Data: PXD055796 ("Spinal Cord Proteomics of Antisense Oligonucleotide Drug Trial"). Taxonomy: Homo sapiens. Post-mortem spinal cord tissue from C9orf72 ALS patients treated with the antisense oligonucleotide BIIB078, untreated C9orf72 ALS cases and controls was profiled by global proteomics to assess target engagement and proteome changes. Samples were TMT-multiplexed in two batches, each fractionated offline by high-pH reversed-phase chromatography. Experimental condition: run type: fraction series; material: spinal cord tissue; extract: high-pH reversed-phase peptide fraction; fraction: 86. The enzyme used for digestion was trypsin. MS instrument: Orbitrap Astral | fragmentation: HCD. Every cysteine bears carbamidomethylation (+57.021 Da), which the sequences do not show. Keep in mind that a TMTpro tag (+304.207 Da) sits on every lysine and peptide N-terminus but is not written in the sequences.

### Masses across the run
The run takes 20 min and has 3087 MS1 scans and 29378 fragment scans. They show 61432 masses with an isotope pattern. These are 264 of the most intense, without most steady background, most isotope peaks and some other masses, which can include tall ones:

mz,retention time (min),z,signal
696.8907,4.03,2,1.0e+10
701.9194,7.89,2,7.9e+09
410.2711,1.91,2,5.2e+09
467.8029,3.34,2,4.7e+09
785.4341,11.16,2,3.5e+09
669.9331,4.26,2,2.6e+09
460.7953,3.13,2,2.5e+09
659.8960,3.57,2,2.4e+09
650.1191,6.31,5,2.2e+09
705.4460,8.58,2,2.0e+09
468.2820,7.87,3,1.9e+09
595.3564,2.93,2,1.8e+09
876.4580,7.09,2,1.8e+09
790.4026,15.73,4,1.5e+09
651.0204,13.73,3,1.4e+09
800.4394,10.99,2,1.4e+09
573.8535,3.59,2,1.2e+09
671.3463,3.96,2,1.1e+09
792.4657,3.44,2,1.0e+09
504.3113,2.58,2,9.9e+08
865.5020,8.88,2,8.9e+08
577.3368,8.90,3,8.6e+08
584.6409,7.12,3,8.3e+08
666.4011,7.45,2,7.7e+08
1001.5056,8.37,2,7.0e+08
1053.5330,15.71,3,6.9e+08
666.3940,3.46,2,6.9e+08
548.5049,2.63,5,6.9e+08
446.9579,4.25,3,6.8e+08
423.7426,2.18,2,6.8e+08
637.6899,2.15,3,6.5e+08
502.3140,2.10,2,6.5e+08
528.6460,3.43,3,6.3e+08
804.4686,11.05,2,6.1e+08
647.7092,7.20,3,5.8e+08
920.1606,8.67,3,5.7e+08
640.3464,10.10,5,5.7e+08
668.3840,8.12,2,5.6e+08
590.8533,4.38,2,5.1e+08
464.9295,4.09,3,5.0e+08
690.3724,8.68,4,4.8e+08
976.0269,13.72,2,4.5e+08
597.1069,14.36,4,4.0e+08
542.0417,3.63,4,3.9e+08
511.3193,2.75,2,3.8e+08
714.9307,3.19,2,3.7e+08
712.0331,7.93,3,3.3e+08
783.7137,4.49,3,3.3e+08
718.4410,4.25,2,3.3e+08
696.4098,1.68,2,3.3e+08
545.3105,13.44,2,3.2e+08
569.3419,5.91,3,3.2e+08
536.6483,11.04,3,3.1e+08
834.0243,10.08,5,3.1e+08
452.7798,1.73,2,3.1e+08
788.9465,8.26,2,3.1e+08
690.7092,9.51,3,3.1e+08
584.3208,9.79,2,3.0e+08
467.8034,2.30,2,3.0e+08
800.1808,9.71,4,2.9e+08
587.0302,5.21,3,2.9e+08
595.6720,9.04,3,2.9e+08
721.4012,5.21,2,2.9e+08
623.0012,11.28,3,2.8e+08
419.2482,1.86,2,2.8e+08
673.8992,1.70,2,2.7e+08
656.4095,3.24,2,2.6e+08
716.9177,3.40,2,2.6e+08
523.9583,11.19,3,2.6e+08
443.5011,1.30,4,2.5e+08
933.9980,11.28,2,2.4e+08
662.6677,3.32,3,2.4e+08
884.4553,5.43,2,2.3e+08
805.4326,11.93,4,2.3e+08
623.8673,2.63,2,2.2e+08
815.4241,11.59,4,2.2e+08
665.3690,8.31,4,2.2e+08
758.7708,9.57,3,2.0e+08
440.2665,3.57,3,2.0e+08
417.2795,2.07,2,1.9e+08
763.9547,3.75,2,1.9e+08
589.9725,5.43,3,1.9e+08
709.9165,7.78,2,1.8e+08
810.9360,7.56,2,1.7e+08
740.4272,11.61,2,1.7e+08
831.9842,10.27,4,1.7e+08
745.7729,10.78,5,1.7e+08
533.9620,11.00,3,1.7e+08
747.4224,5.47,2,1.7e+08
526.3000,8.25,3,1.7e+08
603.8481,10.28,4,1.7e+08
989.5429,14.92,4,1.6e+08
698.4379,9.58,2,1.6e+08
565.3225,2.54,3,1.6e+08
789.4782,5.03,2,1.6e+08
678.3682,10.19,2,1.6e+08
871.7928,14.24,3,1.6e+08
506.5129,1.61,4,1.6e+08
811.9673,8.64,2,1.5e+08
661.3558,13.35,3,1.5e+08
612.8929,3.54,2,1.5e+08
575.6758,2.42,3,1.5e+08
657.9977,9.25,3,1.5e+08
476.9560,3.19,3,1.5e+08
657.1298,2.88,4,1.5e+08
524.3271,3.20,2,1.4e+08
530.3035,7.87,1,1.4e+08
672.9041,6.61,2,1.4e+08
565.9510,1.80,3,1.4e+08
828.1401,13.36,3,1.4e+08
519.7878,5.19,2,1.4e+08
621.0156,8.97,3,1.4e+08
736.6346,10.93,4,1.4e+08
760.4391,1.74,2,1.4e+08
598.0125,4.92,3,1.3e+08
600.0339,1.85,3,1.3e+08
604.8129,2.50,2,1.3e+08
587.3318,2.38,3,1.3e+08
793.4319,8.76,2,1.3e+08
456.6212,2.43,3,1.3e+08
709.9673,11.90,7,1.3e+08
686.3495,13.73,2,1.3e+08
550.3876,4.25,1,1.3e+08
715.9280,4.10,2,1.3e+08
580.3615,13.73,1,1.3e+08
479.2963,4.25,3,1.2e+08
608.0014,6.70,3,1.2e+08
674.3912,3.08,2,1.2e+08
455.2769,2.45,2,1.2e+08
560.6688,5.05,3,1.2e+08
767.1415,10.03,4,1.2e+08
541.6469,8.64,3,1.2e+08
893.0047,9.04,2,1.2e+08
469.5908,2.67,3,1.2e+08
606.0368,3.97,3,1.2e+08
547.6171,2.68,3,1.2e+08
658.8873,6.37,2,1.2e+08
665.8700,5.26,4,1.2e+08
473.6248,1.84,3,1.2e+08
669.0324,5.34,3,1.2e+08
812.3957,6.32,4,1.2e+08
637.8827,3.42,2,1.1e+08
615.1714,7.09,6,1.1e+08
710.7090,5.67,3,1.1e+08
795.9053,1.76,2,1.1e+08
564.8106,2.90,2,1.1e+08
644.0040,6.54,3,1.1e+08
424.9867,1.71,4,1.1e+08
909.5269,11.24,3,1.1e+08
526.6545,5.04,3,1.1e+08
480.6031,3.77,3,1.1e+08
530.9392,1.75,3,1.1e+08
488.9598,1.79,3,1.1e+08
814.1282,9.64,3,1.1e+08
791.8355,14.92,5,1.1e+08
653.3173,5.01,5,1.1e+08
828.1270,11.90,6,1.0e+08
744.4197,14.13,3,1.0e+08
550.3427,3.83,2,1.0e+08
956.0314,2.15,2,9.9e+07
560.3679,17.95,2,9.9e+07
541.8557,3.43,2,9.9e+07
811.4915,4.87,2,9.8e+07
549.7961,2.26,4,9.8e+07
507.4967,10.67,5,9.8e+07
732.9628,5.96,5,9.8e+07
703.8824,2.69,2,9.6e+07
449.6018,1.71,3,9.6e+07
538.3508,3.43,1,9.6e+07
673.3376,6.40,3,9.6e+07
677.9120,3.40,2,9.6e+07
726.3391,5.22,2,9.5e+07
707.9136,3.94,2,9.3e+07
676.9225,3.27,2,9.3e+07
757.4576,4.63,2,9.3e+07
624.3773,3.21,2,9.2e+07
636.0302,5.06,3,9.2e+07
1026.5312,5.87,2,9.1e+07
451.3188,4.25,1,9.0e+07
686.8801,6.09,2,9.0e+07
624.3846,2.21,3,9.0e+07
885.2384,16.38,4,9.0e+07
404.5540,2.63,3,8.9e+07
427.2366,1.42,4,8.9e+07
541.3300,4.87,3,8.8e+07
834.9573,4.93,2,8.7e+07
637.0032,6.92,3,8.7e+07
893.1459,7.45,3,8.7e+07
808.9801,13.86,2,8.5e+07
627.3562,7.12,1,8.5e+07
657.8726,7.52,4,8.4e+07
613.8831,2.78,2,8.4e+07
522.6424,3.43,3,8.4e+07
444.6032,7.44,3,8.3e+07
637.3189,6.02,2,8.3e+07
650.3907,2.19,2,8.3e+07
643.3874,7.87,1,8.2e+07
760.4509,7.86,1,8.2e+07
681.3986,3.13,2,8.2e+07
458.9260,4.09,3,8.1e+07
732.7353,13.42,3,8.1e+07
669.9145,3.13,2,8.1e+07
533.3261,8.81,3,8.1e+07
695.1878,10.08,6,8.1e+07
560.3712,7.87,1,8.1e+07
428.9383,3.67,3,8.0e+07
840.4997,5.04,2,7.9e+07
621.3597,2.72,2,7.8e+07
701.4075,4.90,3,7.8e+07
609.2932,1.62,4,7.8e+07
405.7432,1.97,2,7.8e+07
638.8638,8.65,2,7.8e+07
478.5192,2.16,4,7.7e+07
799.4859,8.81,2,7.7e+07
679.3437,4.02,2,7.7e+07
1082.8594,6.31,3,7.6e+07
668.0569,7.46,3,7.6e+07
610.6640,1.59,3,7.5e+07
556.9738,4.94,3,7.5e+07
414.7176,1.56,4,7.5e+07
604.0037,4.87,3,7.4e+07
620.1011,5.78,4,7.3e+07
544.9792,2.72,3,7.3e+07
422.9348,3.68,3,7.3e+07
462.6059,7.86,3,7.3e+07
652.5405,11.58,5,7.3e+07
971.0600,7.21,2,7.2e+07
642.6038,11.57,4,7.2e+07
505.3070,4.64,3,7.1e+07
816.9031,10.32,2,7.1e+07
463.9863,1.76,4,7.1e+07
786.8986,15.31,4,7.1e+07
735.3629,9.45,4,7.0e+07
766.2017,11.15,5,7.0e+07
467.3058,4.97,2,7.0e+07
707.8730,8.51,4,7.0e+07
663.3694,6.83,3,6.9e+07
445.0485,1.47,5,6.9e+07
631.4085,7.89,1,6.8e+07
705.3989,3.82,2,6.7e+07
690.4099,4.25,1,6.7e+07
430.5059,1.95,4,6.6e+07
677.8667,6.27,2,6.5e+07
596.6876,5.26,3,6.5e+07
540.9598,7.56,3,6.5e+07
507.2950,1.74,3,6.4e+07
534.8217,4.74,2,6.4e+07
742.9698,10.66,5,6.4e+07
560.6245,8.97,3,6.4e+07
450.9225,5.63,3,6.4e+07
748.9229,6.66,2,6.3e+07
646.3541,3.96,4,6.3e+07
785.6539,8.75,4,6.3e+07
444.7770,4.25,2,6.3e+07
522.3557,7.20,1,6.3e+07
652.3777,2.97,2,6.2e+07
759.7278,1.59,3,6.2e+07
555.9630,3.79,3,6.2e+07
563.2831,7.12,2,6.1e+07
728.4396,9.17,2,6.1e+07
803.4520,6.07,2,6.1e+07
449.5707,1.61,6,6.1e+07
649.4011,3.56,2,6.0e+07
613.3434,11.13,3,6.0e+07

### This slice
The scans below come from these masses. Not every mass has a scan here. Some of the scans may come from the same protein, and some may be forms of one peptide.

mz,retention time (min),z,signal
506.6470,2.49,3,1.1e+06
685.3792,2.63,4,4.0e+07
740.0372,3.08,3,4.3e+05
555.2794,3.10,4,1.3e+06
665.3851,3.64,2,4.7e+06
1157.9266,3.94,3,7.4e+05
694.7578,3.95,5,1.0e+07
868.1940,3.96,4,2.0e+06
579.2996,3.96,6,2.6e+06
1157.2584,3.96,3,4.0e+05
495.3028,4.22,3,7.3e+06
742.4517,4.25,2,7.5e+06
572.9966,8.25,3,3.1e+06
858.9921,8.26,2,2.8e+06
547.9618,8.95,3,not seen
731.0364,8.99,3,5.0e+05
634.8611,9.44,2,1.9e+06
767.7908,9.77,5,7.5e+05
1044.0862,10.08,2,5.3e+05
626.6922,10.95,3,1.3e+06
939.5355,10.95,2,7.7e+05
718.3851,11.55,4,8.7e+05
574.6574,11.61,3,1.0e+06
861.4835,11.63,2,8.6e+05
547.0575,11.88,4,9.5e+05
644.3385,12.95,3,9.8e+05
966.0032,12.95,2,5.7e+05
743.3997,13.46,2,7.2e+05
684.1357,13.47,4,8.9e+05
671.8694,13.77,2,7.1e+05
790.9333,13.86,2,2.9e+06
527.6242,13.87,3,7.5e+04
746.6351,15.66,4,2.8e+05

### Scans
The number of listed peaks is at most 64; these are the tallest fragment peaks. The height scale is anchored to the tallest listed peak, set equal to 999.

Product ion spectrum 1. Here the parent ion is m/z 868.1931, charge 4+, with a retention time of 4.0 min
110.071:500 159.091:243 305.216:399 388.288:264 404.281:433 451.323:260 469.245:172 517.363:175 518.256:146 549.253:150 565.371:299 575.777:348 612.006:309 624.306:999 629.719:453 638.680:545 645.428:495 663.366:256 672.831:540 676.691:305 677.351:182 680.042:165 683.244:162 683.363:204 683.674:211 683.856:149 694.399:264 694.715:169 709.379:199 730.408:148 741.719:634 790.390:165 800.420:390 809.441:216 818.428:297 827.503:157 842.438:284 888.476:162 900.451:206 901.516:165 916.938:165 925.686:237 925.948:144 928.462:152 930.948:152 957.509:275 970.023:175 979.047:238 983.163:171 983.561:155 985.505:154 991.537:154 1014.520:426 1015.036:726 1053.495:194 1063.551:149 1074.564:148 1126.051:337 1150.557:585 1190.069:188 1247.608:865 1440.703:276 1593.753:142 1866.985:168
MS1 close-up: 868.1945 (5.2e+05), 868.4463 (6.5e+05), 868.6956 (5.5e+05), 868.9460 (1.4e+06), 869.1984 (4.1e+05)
Top hit: VIQWCTHHKDDPPPPEDDENK, probability 99%
Annotation: 451.323 (y1) | 565.371 (y2) | 694.399 (y3) | 809.441 (y4) | 1053.495 (y6) | 1150.557 (y7) | 575.777 (y7^2+) | 1247.608 (y8) | 624.306 (y8^2+) | 672.831 (y9^2+) | 404.281 (b1) | 517.363 (b2) | 645.428 (b3) | 991.537 (b5) | 683.856 (b8^2+) | 957.509 (b10^2+) | 638.680 (b10^3+) | 1015.036 (b11^2+) | 1063.551 (b12^2+) | 709.379 (b12^3+) | 741.719 (b13^3+) | 518.256 (y6-H2O^2+) | 1074.564 (b6-H2O) | 663.366 (internal KDD) | 800.420 (internal HKDD) | 110.071 (Imm-H) | 159.091 (Imm-W) | 305.216 (whole tag)

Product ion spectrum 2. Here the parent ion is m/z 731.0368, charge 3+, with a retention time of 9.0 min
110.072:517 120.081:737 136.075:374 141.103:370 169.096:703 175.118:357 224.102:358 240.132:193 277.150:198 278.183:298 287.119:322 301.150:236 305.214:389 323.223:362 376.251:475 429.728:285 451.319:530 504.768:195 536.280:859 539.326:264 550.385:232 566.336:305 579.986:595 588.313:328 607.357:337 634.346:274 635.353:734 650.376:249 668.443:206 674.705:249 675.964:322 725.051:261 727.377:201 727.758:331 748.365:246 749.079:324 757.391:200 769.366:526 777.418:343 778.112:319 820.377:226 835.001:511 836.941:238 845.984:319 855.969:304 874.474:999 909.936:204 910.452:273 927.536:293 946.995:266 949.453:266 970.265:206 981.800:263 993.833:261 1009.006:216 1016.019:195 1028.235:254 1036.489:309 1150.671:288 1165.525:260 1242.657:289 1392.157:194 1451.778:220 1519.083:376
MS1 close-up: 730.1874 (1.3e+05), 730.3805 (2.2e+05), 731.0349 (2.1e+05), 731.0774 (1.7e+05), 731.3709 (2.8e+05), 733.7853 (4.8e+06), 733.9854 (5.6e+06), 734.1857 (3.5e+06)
Top hit: ACVPGCPAAEPSPASFLR, probability 90%
Annotation: 175.118 (y1) | 777.418 (y7) | 874.474 (y8) | 1242.657 (y12) | 376.251 (b1) | 536.280 (b2) | 635.353 (b3) | 949.453 (b6) | 607.357 (a3) | 240.132 (internal PAA) | 120.081 (Imm-F) | 305.214 (whole tag)

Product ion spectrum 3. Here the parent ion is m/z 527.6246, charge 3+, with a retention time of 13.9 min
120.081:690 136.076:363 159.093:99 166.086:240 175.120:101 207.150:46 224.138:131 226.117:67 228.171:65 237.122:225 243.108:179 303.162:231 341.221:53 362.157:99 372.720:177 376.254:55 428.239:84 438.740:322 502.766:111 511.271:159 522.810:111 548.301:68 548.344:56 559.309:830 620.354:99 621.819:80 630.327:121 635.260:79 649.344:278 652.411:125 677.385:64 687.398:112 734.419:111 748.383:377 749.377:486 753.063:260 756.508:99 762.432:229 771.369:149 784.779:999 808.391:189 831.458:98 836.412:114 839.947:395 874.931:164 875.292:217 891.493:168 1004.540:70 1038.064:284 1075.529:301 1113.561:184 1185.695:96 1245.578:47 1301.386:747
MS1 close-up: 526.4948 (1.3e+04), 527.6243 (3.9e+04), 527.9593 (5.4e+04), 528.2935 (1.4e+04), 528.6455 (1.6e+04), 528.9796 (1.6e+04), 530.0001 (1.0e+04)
Top hit: ENTLNQLVGAAF, probability 85%
Annotation: 166.086 (y1) | 237.122 (y2) | 548.301 (b2) | 649.344 (b3) | 762.432 (b4) | 1004.540 (b6) | 120.081 (Imm-F)

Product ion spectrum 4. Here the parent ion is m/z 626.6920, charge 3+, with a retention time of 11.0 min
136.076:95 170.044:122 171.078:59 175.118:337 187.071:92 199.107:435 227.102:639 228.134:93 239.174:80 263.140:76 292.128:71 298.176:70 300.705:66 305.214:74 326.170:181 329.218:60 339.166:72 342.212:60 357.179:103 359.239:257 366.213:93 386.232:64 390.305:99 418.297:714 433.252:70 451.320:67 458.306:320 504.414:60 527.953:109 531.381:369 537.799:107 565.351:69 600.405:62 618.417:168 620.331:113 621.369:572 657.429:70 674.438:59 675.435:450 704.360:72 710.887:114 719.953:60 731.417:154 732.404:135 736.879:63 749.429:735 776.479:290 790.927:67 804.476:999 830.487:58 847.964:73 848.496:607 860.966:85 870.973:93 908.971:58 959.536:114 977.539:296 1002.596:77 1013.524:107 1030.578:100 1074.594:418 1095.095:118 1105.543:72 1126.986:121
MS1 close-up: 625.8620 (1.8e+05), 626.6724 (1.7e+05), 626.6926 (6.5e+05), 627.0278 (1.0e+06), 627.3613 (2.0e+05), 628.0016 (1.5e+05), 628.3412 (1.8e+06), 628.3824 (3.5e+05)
Top hit: LLSGEPEVQYVALR, probability 99%
Annotation: 175.118 (y1) | 359.239 (y3) | 458.306 (y4) | 621.369 (y5) | 749.429 (y6) | 848.496 (y7) | 977.539 (y8) | 1074.594 (y9) | 537.799 (y9^2+) | 418.297 (b1) | 531.381 (b2) | 618.417 (b3) | 675.435 (b4) | 804.476 (b5) | 1030.578 (b7) | 342.212 (y3-NH3) | 732.404 (y6-NH3) | 959.536 (y8-H2O) | 600.405 (b3-H2O) | 657.429 (b4-H2O) | 390.305 (a1) | 776.479 (a5) | 187.071 (internal GE) | 199.107 (internal EP-CO) | 227.102 (internal EP) | 228.134 (internal VQ) | 263.140 (internal YV) | 292.128 (internal QY) | 326.170 (internal PEV) | 136.076 (Imm-Y) | 305.214 (whole tag)

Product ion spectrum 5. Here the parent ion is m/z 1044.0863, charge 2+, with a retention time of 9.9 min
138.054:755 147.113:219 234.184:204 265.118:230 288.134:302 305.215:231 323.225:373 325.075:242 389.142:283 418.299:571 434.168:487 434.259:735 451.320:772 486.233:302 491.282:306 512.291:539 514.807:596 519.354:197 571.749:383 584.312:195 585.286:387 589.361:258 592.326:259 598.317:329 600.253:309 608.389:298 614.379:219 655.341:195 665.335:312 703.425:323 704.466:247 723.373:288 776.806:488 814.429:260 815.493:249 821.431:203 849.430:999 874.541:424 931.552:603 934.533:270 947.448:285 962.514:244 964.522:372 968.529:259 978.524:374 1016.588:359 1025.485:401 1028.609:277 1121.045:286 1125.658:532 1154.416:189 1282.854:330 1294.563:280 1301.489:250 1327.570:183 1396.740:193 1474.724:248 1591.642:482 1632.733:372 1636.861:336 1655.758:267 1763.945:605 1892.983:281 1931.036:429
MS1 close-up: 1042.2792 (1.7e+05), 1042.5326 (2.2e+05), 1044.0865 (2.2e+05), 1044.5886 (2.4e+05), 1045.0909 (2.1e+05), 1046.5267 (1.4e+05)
Top hit: EASQELPPGFLYK, probability 99%
Annotation: 451.320 (y1) | 614.379 (y2) | 874.541 (y4) | 931.552 (y5) | 1028.609 (y6) | 514.807 (y6^2+) | 1125.658 (y7) | 434.259 (b1) | 592.326 (b3) | 849.430 (b5) | 962.514 (b6) | 1636.861 (b12) | 821.431 (a5) | 512.291 (internal PPGFL) | 305.215 (whole tag)

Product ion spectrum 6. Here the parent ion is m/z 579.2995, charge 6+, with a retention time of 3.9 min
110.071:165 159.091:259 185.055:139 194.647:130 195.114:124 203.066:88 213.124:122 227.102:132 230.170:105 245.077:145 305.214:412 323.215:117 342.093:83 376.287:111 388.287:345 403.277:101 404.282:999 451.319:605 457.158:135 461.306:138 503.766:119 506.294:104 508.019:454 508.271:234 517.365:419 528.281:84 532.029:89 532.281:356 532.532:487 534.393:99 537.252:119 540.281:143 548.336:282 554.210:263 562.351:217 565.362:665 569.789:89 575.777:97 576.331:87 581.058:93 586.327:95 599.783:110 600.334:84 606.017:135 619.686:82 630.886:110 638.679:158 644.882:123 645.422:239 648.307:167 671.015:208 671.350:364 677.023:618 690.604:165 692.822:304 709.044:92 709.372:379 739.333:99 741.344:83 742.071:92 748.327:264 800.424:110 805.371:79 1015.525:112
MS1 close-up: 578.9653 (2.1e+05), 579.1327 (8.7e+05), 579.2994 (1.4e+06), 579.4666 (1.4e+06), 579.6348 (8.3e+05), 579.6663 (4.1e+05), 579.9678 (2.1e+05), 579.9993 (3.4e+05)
Top hit: VIQWCTHHKDDPPPPEDDENK isolated at M+1, probability 99%
Annotation: 451.319 (y1) | 565.362 (y2) | 575.777 (y7^2+) | 404.282 (b1) | 517.365 (b2) | 645.422 (b3) | 600.334 (b9^3+) | 638.679 (b10^3+) | 677.023 (b11^3+) | 709.372 (b12^3+) | 548.336 (y2-NH3) | 376.287 (a1) | 457.158 (internal PEDD) | 554.210 (internal PPEDD) | 800.424 (internal HKDD) | 110.071 (Imm-H) | 159.091 (Imm-W) | 305.214 (whole tag)

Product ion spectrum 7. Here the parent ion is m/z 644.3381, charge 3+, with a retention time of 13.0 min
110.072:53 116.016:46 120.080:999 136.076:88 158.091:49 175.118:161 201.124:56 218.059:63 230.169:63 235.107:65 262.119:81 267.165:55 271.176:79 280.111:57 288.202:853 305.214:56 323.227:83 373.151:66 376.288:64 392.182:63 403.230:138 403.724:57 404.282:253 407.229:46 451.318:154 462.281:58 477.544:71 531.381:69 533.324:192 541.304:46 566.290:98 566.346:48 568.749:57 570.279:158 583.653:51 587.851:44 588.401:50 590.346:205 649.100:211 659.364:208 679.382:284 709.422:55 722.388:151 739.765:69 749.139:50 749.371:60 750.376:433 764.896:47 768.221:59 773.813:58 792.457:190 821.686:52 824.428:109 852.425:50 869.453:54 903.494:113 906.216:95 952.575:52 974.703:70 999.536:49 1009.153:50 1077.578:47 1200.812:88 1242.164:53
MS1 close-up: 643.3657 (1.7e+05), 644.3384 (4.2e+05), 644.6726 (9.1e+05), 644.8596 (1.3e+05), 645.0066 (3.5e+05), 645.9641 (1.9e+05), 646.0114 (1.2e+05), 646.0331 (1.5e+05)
Top hit: VEGCFNQLLYDIR, probability 99%
Annotation: 175.118 (y1) | 288.202 (y2) | 403.230 (y3) | 566.290 (y4) | 679.382 (y5) | 792.457 (y6) | 404.282 (b1) | 533.324 (b2) | 590.346 (b3) | 750.376 (b4) | 158.091 (y1-NH3) | 271.176 (y2-NH3) | 903.494 (y7-NH3) | 376.288 (a1) | 218.059 (internal GC) | 262.119 (internal FN) | 392.182 (internal LYD) | 120.080 (Imm-F) | 136.076 (Imm-Y) | 305.214 (whole tag)

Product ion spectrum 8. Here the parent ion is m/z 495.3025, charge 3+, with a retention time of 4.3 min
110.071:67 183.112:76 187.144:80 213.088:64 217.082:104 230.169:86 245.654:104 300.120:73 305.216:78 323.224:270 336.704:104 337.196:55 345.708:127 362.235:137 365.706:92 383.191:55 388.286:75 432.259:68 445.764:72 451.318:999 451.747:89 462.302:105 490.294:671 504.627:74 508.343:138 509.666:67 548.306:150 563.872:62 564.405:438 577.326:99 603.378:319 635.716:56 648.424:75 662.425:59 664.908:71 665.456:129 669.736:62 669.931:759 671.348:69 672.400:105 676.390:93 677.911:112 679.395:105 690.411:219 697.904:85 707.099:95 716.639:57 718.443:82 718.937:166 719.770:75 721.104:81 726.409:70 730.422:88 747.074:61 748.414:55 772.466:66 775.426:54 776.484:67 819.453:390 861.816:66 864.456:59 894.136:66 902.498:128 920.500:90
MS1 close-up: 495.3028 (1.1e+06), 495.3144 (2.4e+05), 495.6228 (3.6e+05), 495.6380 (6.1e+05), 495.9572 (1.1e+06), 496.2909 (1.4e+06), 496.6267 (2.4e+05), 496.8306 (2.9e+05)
Top hit: GQISETLK, probability 99%
Annotation: 451.318 (y1) | 564.405 (y2) | 665.456 (y3) | 362.235 (b1) | 490.294 (b2) | 603.378 (b3) | 690.411 (b4) | 819.453 (b5) | 920.500 (b6) | 648.424 (y3-NH3) | 776.484 (y4-H2O) | 432.259 (y5-H2O^2+) | 672.400 (b4-H2O) | 902.498 (b6-H2O) | 462.302 (a2) | 217.082 (internal SE) | 305.216 (whole tag)

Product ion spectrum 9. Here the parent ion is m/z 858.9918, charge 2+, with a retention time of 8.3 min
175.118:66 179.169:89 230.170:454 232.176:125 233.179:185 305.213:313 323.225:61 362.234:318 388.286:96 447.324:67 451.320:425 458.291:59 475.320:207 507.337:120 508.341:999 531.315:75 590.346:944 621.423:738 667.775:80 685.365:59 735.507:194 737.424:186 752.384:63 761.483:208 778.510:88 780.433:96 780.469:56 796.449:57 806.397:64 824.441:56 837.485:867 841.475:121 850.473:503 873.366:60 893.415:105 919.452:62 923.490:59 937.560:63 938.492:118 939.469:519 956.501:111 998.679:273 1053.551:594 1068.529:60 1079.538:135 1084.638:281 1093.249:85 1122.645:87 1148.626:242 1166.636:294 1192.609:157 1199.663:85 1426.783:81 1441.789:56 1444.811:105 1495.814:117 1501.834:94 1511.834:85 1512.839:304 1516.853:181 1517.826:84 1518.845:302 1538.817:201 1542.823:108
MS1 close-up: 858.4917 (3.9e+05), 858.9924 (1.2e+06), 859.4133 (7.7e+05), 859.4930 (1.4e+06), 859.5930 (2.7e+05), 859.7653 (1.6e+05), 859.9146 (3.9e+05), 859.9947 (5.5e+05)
Top hit: GLDFSDR(cit)IGK, probability 90%
Annotation: 451.320 (y1) | 508.341 (y2) | 621.423 (y3) | 778.510 (y4) | 362.234 (b1) | 475.320 (b2) | 590.346 (b3) | 824.441 (b5) | 939.469 (b6) | 761.483 (y4-NH3) | 1079.538 (b7-NH3) | 1192.609 (b8-NH3) | 447.324 (a2) | 796.449 (a5) | 850.473 (parent-NH3^2+) | 305.213 (whole tag)

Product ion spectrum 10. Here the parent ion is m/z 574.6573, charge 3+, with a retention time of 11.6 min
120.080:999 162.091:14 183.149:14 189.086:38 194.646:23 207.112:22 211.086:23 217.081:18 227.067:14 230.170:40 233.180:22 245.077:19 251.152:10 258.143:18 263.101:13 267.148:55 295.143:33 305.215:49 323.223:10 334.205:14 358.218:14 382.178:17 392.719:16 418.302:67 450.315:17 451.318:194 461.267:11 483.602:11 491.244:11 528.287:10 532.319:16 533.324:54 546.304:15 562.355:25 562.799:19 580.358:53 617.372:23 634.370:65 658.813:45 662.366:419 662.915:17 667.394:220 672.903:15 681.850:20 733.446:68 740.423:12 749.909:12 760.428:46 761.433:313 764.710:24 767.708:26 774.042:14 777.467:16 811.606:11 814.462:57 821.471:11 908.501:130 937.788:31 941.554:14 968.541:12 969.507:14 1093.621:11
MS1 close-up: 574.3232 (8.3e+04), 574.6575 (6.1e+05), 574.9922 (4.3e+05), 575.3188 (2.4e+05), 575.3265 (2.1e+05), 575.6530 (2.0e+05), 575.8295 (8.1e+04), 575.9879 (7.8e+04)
Top hit: LDEVFFSEK, probability 99%
Annotation: 451.318 (y1) | 580.358 (y2) | 667.394 (y3) | 334.205 (y3^2+) | 814.462 (y4) | 418.302 (b1) | 533.324 (b2) | 662.366 (b3) | 761.433 (b4) | 908.501 (b5) | 562.355 (y2-H2O) | 634.370 (a3) | 189.086 (internal SE-CO) | 217.081 (internal SE) | 227.067 (internal DE-H2O) | 245.077 (internal DE) | 267.148 (internal FF-CO) | 295.143 (internal FF) | 382.178 (internal FFS) | 120.080 (Imm-F) | 305.215 (whole tag)

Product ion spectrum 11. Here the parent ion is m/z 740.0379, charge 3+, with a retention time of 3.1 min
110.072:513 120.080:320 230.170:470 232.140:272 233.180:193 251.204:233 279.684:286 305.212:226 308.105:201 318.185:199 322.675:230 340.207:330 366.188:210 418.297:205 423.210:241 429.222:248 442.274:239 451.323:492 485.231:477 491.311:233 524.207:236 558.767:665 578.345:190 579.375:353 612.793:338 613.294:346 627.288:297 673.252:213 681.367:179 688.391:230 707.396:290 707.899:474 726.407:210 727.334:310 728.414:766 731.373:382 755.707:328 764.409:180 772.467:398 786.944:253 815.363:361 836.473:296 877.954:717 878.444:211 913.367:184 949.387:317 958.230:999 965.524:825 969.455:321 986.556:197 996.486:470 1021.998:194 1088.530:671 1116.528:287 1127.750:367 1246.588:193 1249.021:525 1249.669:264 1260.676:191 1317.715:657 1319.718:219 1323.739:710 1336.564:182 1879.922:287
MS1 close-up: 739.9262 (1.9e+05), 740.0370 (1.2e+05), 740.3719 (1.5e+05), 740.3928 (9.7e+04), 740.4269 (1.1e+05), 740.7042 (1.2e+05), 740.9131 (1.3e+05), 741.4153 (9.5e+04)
Top hit: HGYFCFHEAADQK, probability 99%
Annotation: 451.323 (y1) | 579.375 (y2) | 836.473 (y5) | 965.524 (y6) | 1249.669 (y8) | 442.274 (b1) | 969.455 (b5) | 485.231 (b5^2+) | 1116.528 (b6) | 558.767 (b6^2+) | 627.288 (b7^2+) | 727.334 (b9^2+) | 322.675 (b3-H2O^2+) | 1088.530 (a6) | 110.072 (Imm-H) | 120.080 (Imm-F) | 305.212 (whole tag)

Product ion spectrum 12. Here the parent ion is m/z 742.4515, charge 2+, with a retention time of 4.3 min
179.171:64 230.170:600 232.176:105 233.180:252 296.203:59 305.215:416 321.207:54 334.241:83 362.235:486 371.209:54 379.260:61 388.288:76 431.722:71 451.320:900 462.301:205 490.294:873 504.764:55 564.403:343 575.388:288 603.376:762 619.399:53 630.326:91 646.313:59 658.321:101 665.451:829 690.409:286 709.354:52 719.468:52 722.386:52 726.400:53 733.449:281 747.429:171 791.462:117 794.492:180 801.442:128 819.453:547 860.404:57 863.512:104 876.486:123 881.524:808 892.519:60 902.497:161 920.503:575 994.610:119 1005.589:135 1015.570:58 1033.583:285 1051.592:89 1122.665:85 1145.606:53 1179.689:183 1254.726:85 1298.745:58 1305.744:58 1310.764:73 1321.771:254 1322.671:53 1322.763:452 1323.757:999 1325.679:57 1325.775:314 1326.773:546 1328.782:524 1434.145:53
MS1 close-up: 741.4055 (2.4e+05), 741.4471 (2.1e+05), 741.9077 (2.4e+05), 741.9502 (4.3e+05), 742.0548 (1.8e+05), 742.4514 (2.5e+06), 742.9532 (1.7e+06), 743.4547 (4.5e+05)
Same neutral mass as scan 8, in a different charge state and at about the same time. Recurring here: that scan's b2, b3, b4, b5, b6, y1, y2 and y3.
Top hit: GQISETLK, probability 99%
Annotation: 451.320 (y1) | 564.403 (y2) | 665.451 (y3) | 794.492 (y4) | 881.524 (y5) | 994.610 (y6) | 1122.665 (y7) | 362.235 (b1) | 490.294 (b2) | 603.376 (b3) | 690.409 (b4) | 819.453 (b5) | 920.503 (b6) | 1033.583 (b7) | 863.512 (y5-H2O) | 801.442 (b5-H2O) | 902.497 (b6-H2O) | 1015.570 (b7-H2O) | 334.241 (a1) | 462.301 (a2) | 575.388 (a3) | 791.462 (a5) | 1005.589 (a7) | 733.449 (parent-H2O^2+) | 305.215 (whole tag)

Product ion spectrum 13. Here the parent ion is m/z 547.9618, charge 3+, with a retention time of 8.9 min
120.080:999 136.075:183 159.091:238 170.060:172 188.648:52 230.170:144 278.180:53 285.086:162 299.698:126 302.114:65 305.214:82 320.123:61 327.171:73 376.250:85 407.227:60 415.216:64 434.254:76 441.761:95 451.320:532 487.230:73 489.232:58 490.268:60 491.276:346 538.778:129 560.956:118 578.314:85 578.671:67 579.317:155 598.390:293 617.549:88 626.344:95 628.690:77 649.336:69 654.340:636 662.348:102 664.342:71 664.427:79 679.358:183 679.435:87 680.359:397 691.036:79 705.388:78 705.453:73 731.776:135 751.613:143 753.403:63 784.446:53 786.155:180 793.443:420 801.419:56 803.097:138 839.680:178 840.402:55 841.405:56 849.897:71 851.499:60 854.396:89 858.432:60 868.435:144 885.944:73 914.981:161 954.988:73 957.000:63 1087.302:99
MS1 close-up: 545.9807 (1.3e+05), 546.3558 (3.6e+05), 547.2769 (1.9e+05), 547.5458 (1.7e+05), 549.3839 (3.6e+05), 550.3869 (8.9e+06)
Top hit: ADYFGDAFK, probability 99%
Annotation: 451.320 (y1) | 598.390 (y2) | 299.698 (y2^2+) | 784.446 (y4) | 376.250 (b1) | 491.276 (b2) | 654.340 (b3) | 801.419 (b4) | 858.432 (b5) | 626.344 (a3) | 320.123 (internal FGD) | 120.080 (Imm-F) | 136.075 (Imm-Y) | 305.214 (whole tag)

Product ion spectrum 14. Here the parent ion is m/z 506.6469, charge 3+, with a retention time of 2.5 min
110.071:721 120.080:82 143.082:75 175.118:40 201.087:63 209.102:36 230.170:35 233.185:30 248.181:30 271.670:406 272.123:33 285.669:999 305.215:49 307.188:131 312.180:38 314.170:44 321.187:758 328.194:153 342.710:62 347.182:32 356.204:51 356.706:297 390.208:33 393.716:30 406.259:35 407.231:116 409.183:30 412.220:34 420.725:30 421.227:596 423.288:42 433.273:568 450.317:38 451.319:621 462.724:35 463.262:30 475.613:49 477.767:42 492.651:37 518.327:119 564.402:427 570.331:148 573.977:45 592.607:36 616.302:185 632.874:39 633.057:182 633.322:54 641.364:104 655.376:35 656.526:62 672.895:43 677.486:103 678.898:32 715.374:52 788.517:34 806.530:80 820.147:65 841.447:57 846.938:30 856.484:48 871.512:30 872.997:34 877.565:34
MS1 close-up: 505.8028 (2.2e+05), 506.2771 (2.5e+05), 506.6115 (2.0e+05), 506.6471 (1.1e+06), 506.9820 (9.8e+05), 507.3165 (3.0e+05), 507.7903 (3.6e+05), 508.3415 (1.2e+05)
Top hit: QHAAELIK, probability 99%
Annotation: 451.319 (y1) | 564.402 (y2) | 677.486 (y3) | 806.530 (y4) | 877.565 (y5) | 433.273 (b1) | 570.331 (b2) | 285.669 (b2^2+) | 641.364 (b3) | 321.187 (b3^2+) | 356.706 (b4^2+) | 841.447 (b5) | 421.227 (b5^2+) | 477.767 (b6^2+) | 788.517 (y4-H2O) | 312.180 (b3-H2O^2+) | 412.220 (b5-H2O^2+) | 143.082 (internal AA) | 201.087 (internal AE) | 209.102 (internal HA) | 272.123 (internal AAE) | 314.170 (internal AEL) | 409.183 (internal HAAE) | 110.071 (Imm-H) | 305.215 (whole tag)

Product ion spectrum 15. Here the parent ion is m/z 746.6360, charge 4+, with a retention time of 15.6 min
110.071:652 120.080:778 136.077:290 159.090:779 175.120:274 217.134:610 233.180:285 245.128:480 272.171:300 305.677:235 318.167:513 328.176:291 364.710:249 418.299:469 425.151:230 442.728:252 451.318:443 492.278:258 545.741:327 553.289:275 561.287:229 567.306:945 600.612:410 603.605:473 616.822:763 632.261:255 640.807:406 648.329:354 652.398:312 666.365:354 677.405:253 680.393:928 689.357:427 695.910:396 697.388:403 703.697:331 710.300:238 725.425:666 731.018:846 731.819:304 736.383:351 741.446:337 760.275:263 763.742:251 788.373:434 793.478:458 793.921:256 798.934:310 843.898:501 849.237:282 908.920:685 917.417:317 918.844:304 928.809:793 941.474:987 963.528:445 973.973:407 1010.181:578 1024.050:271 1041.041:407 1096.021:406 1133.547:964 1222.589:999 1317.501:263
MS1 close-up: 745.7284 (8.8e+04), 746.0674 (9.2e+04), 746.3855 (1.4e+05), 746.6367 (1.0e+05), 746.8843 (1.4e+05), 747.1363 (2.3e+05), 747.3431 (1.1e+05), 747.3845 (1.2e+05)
Top hit: DFLLPFLEEPMDTEADLQFRPR, probability 90%
Annotation: 175.120 (y1) | 272.171 (y2) | 616.822 (y10^2+) | 788.373 (y13^2+) | 917.417 (y15^2+) | 973.973 (y16^2+) | 1096.021 (y18^2+) | 731.018 (y18^3+) | 567.306 (b2) | 680.393 (b3) | 793.478 (b4) | 843.898 (y14-H2O^2+) | 908.920 (y15-NH3^2+) | 652.398 (a3) | 120.080 (Imm-F)

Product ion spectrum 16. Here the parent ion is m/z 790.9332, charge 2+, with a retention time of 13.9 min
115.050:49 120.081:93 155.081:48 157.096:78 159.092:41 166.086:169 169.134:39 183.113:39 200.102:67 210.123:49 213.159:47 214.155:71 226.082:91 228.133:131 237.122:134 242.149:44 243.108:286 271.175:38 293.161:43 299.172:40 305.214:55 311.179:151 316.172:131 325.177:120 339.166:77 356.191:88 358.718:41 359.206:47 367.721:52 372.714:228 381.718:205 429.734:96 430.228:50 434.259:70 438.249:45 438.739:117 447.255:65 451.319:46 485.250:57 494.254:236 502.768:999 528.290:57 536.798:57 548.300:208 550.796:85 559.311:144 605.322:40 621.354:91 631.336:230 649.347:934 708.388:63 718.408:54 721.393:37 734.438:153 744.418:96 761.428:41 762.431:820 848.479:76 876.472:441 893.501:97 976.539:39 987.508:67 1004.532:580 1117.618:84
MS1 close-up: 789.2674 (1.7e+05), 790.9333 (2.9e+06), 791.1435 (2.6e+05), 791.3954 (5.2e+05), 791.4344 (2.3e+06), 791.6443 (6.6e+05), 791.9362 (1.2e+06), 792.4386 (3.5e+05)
The same neutral mass as scan 3, at another charge and at about the same time. The peaks in common include scan 3's b2, b3, b4, b6, y1 and y2.
Top hit: ENTLNQLVGAAF, probability 99%
Annotation: 166.086 (y1) | 237.122 (y2) | 434.259 (b1) | 548.300 (b2) | 649.347 (b3) | 762.431 (b4) | 876.472 (b5) | 1004.532 (b6) | 1117.618 (b7) | 631.336 (b3-H2O) | 744.418 (b4-H2O) | 987.508 (b6-NH3) | 621.354 (a3) | 734.438 (a4) | 848.479 (a5) | 976.539 (a6) | 157.096 (internal VG) | 200.102 (internal GAA) | 213.159 (internal LV) | 214.155 (internal QL-CO) | 228.133 (internal LN) | 242.149 (internal QL) | 243.108 (internal NQ) | 299.172 (internal VGAA) | 356.191 (internal LNQ) | 120.081 (Imm-F) | 305.214 (whole tag)

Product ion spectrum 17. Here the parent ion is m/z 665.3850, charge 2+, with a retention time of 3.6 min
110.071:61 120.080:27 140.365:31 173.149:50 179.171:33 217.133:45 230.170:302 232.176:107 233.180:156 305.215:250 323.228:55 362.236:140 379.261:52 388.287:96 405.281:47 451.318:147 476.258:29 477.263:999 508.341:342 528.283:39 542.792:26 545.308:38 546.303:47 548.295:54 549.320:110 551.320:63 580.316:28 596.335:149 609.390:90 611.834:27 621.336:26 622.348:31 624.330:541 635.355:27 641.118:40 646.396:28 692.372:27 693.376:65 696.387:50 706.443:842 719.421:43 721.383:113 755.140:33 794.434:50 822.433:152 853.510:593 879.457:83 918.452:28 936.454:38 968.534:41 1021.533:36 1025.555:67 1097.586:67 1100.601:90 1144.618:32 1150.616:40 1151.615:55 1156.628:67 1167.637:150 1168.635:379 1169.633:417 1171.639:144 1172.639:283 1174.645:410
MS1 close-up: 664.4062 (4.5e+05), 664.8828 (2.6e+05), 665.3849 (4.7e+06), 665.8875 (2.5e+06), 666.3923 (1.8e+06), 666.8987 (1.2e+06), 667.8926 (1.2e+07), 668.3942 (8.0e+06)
Top hit: GDFPTGK, probability 99%
Annotation: 451.318 (y1) | 508.341 (y2) | 609.390 (y3) | 706.443 (y4) | 853.510 (y5) | 968.534 (y6) | 362.236 (b1) | 477.263 (b2) | 624.330 (b3) | 721.383 (b4) | 822.433 (b5) | 879.457 (b6) | 476.258 (y6-NH3^2+) | 596.335 (a3) | 794.434 (a5) | 120.080 (Imm-F) | 305.215 (whole tag)

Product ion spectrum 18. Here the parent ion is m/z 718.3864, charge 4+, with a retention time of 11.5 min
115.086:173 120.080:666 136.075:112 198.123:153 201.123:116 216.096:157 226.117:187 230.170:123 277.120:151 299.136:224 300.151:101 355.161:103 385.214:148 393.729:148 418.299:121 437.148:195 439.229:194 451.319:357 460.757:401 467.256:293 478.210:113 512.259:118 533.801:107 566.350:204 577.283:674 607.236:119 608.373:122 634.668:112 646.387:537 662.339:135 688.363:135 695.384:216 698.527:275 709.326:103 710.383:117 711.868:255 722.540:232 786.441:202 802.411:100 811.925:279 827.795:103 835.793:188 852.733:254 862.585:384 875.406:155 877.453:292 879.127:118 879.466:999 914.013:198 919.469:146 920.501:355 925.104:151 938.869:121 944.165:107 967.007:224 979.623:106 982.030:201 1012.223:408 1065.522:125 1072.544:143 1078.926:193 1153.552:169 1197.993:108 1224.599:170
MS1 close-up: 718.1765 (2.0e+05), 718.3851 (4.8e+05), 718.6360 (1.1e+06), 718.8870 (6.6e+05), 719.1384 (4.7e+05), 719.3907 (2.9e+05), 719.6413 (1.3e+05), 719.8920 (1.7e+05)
Top hit: INNACFEAVVVTNTIPQEDK, probability 90%
Annotation: 451.319 (y1) | 566.350 (y2) | 695.384 (y3) | 920.501 (y5) | 460.757 (y5^2+) | 418.299 (b1) | 646.387 (b3) | 877.453 (b5) | 1153.552 (b7) | 1224.599 (b8) | 355.161 (internal PQE) | 437.148 (internal CFE) | 120.080 (Imm-F)

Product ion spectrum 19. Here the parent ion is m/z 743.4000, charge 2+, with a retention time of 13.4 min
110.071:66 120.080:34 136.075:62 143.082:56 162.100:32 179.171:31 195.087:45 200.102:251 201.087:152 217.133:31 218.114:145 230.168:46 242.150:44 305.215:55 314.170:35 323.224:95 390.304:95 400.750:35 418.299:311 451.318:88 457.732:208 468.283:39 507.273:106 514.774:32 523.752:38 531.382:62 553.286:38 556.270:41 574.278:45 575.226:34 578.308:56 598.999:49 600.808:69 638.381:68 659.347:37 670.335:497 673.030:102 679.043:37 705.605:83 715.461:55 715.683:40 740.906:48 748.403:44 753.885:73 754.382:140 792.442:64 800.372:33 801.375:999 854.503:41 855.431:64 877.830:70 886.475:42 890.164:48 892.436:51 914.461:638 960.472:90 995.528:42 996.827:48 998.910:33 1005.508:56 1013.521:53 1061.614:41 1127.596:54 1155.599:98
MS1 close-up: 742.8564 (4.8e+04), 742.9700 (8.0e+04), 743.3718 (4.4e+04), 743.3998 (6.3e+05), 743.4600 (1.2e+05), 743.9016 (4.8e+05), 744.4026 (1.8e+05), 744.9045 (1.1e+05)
Top hit: YSDMIVAAIQA, probability 99%
Annotation: 218.114 (y2) | 468.283 (b1) | 670.335 (b3) | 801.375 (b4) | 914.461 (b5) | 1013.521 (b6) | 1155.599 (b8) | 200.102 (y2-H2O) | 201.087 (y2-NH3) | 314.170 (y3-NH3) | 995.528 (b6-H2O) | 143.082 (internal AA) | 242.150 (internal IQ) | 136.075 (Imm-Y) | 305.215 (whole tag)

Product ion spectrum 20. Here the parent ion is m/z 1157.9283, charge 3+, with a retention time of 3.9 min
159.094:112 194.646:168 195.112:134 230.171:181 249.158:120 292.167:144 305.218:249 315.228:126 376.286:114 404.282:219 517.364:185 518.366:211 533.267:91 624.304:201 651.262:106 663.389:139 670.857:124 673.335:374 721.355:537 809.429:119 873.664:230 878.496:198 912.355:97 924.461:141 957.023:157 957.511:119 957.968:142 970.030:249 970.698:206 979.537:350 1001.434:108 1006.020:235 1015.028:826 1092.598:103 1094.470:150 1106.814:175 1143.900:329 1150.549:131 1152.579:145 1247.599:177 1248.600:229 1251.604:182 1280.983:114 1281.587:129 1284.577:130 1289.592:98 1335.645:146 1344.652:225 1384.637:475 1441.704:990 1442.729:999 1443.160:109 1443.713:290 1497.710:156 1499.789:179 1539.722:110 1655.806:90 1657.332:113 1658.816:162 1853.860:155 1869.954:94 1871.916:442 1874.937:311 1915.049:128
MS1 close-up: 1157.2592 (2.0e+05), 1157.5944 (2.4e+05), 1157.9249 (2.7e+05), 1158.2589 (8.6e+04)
Top hit: VIQWCTHHKDDPPPPEDDENK isolated at M+2, probability 99%
Annotation: 809.429 (y4) | 924.461 (y5) | 1150.549 (y7) | 1247.599 (y8) | 624.304 (y8^2+) | 1344.652 (y9) | 1441.704 (y10) | 721.355 (y10^2+) | 404.282 (b1) | 517.364 (b2) | 957.511 (b10^2+) | 1015.028 (b11^2+) | 1006.020 (b11-H2O^2+) | 376.286 (a1) | 292.167 (internal PPP) | 651.262 (internal PPPEDD) | 518.366 (b2 isotope) | 1248.600 (y8 isotope)

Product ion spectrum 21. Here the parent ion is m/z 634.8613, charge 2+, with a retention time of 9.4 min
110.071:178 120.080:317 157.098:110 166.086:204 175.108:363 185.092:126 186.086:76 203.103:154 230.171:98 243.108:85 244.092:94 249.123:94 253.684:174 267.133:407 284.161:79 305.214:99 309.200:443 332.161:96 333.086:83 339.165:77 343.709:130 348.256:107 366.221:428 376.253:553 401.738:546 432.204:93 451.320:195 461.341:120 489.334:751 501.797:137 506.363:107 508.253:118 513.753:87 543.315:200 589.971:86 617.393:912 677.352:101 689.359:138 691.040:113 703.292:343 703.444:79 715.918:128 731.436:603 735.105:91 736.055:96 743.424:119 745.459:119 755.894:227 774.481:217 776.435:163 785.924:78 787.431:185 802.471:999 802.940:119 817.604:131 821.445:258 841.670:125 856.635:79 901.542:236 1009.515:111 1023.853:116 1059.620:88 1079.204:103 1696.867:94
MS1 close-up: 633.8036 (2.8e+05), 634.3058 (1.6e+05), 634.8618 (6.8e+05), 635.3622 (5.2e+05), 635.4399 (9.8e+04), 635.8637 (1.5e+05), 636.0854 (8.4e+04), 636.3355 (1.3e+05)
Top hit: ALQNAVTTF, probability 99%
Annotation: 166.086 (y1) | 267.133 (y2) | 376.253 (b1) | 489.334 (b2) | 617.393 (b3) | 731.436 (b4) | 802.471 (b5) | 901.542 (b6) | 249.123 (y2-H2O) | 348.256 (a1) | 461.341 (a2) | 703.444 (a4) | 774.481 (a5) | 175.108 (internal TT-CO) | 185.092 (internal TT-H2O) | 186.086 (internal NA) | 203.103 (internal TT) | 243.108 (internal QN) | 120.080 (Imm-F) | 305.214 (whole tag)

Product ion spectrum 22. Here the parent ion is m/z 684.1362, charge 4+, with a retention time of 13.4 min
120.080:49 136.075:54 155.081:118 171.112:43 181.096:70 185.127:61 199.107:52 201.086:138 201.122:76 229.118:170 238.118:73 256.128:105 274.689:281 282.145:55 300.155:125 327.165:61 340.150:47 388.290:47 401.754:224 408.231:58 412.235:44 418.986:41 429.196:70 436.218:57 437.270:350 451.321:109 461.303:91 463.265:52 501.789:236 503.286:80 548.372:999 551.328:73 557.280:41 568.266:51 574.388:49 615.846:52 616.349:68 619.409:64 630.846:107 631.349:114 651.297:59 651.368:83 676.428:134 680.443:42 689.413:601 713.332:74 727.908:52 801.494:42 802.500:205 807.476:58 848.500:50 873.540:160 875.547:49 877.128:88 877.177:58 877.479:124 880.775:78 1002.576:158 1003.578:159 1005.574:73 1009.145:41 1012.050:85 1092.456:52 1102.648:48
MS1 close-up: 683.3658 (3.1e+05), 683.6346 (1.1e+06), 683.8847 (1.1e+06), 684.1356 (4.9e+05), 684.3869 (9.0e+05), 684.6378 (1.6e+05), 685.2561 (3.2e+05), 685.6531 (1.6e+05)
Top hit: GVIDLAEVEAVAPGTPTMGAPK isolated at M+2, probability 99%
Annotation: 451.321 (y1) | 548.372 (y2) | 274.689 (y2^2+) | 619.409 (y3) | 676.428 (y4) | 807.476 (y5) | 1005.574 (y7) | 503.286 (y7^2+) | 630.846 (y10^2+) | 461.303 (b2) | 574.388 (b3) | 689.413 (b4) | 802.500 (b5) | 873.540 (b6) | 1002.576 (b7) | 155.081 (internal PG) | 171.112 (internal AV) | 181.096 (internal TP-H2O) | 185.127 (internal LA) | 199.107 (internal TP) | 201.086 (internal AE) | 201.122 (internal ID-CO) | 229.118 (internal ID) | 238.118 (internal PGT-H2O) | 256.128 (internal PGT) | 300.155 (internal DLA) | 327.165 (internal APGT) | 429.196 (internal DLAE) | 631.349 (y10^2+ isotope) | 1003.578 (b7 isotope)

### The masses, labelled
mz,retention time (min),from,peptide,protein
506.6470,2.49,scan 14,QHAAELIK,PDCD6IP
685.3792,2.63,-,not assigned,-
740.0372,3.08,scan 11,HGYFCFHEAADQK,NIBAN1
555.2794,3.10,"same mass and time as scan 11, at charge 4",HGYFCFHEAADQK,NIBAN1
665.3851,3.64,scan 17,GDFPTGK,THRAP3
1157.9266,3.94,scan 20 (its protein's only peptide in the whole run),VIQWCTHHKDDPPPPEDDENK isolated at M+2,SKP1 (rests on one peptide)
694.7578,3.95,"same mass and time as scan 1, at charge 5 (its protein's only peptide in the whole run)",VIQWCTHHKDDPPPPEDDENK,SKP1 (rests on one peptide)
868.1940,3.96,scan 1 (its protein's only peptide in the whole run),VIQWCTHHKDDPPPPEDDENK,SKP1 (rests on one peptide)
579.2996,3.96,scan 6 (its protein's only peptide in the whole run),VIQWCTHHKDDPPPPEDDENK isolated at M+1,SKP1 (rests on one peptide)
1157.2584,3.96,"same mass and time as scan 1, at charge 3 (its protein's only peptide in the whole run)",VIQWCTHHKDDPPPPEDDENK,SKP1 (rests on one peptide)
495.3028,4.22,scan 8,GQISETLK,HK1
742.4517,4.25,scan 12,GQISETLK,HK1
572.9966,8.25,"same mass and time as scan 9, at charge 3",GLDFSDR(cit)IGK,DCTN2
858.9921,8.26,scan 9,GLDFSDR(cit)IGK,DCTN2
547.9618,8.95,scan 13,ADYFGDAFK,PDCD6IP
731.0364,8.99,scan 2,ACVPGCPAAEPSPASFLR,SBF1
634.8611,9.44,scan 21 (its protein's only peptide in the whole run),ALQNAVTTF,HGS (rests on one peptide)
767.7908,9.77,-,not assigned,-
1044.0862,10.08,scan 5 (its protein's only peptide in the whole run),EASQELPPGFLYK,AMPH (rests on one peptide)
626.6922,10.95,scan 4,LLSGEPEVQYVALR,AP2B1
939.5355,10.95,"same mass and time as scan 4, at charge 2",LLSGEPEVQYVALR,AP2B1
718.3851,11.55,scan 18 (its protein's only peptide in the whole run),INNACFEAVVVTNTIPQEDK,PRPS1 (rests on one peptide)
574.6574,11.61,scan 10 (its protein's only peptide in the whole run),LDEVFFSEK,PSMA4 (rests on one peptide)
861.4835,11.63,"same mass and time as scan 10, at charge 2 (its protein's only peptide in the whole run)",LDEVFFSEK,PSMA4 (rests on one peptide)
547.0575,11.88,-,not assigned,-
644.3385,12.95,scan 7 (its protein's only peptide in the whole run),VEGCFNQLLYDIR,TSPAN1 (rests on one peptide)
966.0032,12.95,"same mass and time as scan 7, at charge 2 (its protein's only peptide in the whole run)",VEGCFNQLLYDIR,TSPAN1 (rests on one peptide)
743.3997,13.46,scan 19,YSDMIVAAIQA,H1-0
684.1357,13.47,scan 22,GVIDLAEVEAVAPGTPTMGAPK isolated at M+2,SBF1
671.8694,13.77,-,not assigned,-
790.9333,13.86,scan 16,ENTLNQLVGAAF,ALDH6A1
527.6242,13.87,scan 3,ENTLNQLVGAAF,ALDH6A1
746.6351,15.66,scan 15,DFLLPFLEEPMDTEADLQFRPR,PSMD3

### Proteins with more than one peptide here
- Scans 2 and 22: 2 peptides of Myotubularin-related protein 5 (SBF1, O95248). These scans cover residues 1370-1387 and 1806-1827 of its 1868 residues.
- Scans 13 and 14: 2 peptides of Programmed cell death 6-interacting protein (PDCD6IP, Q8WUM4). These scans cover residues 221-229 and 278-285 of its 868 residues.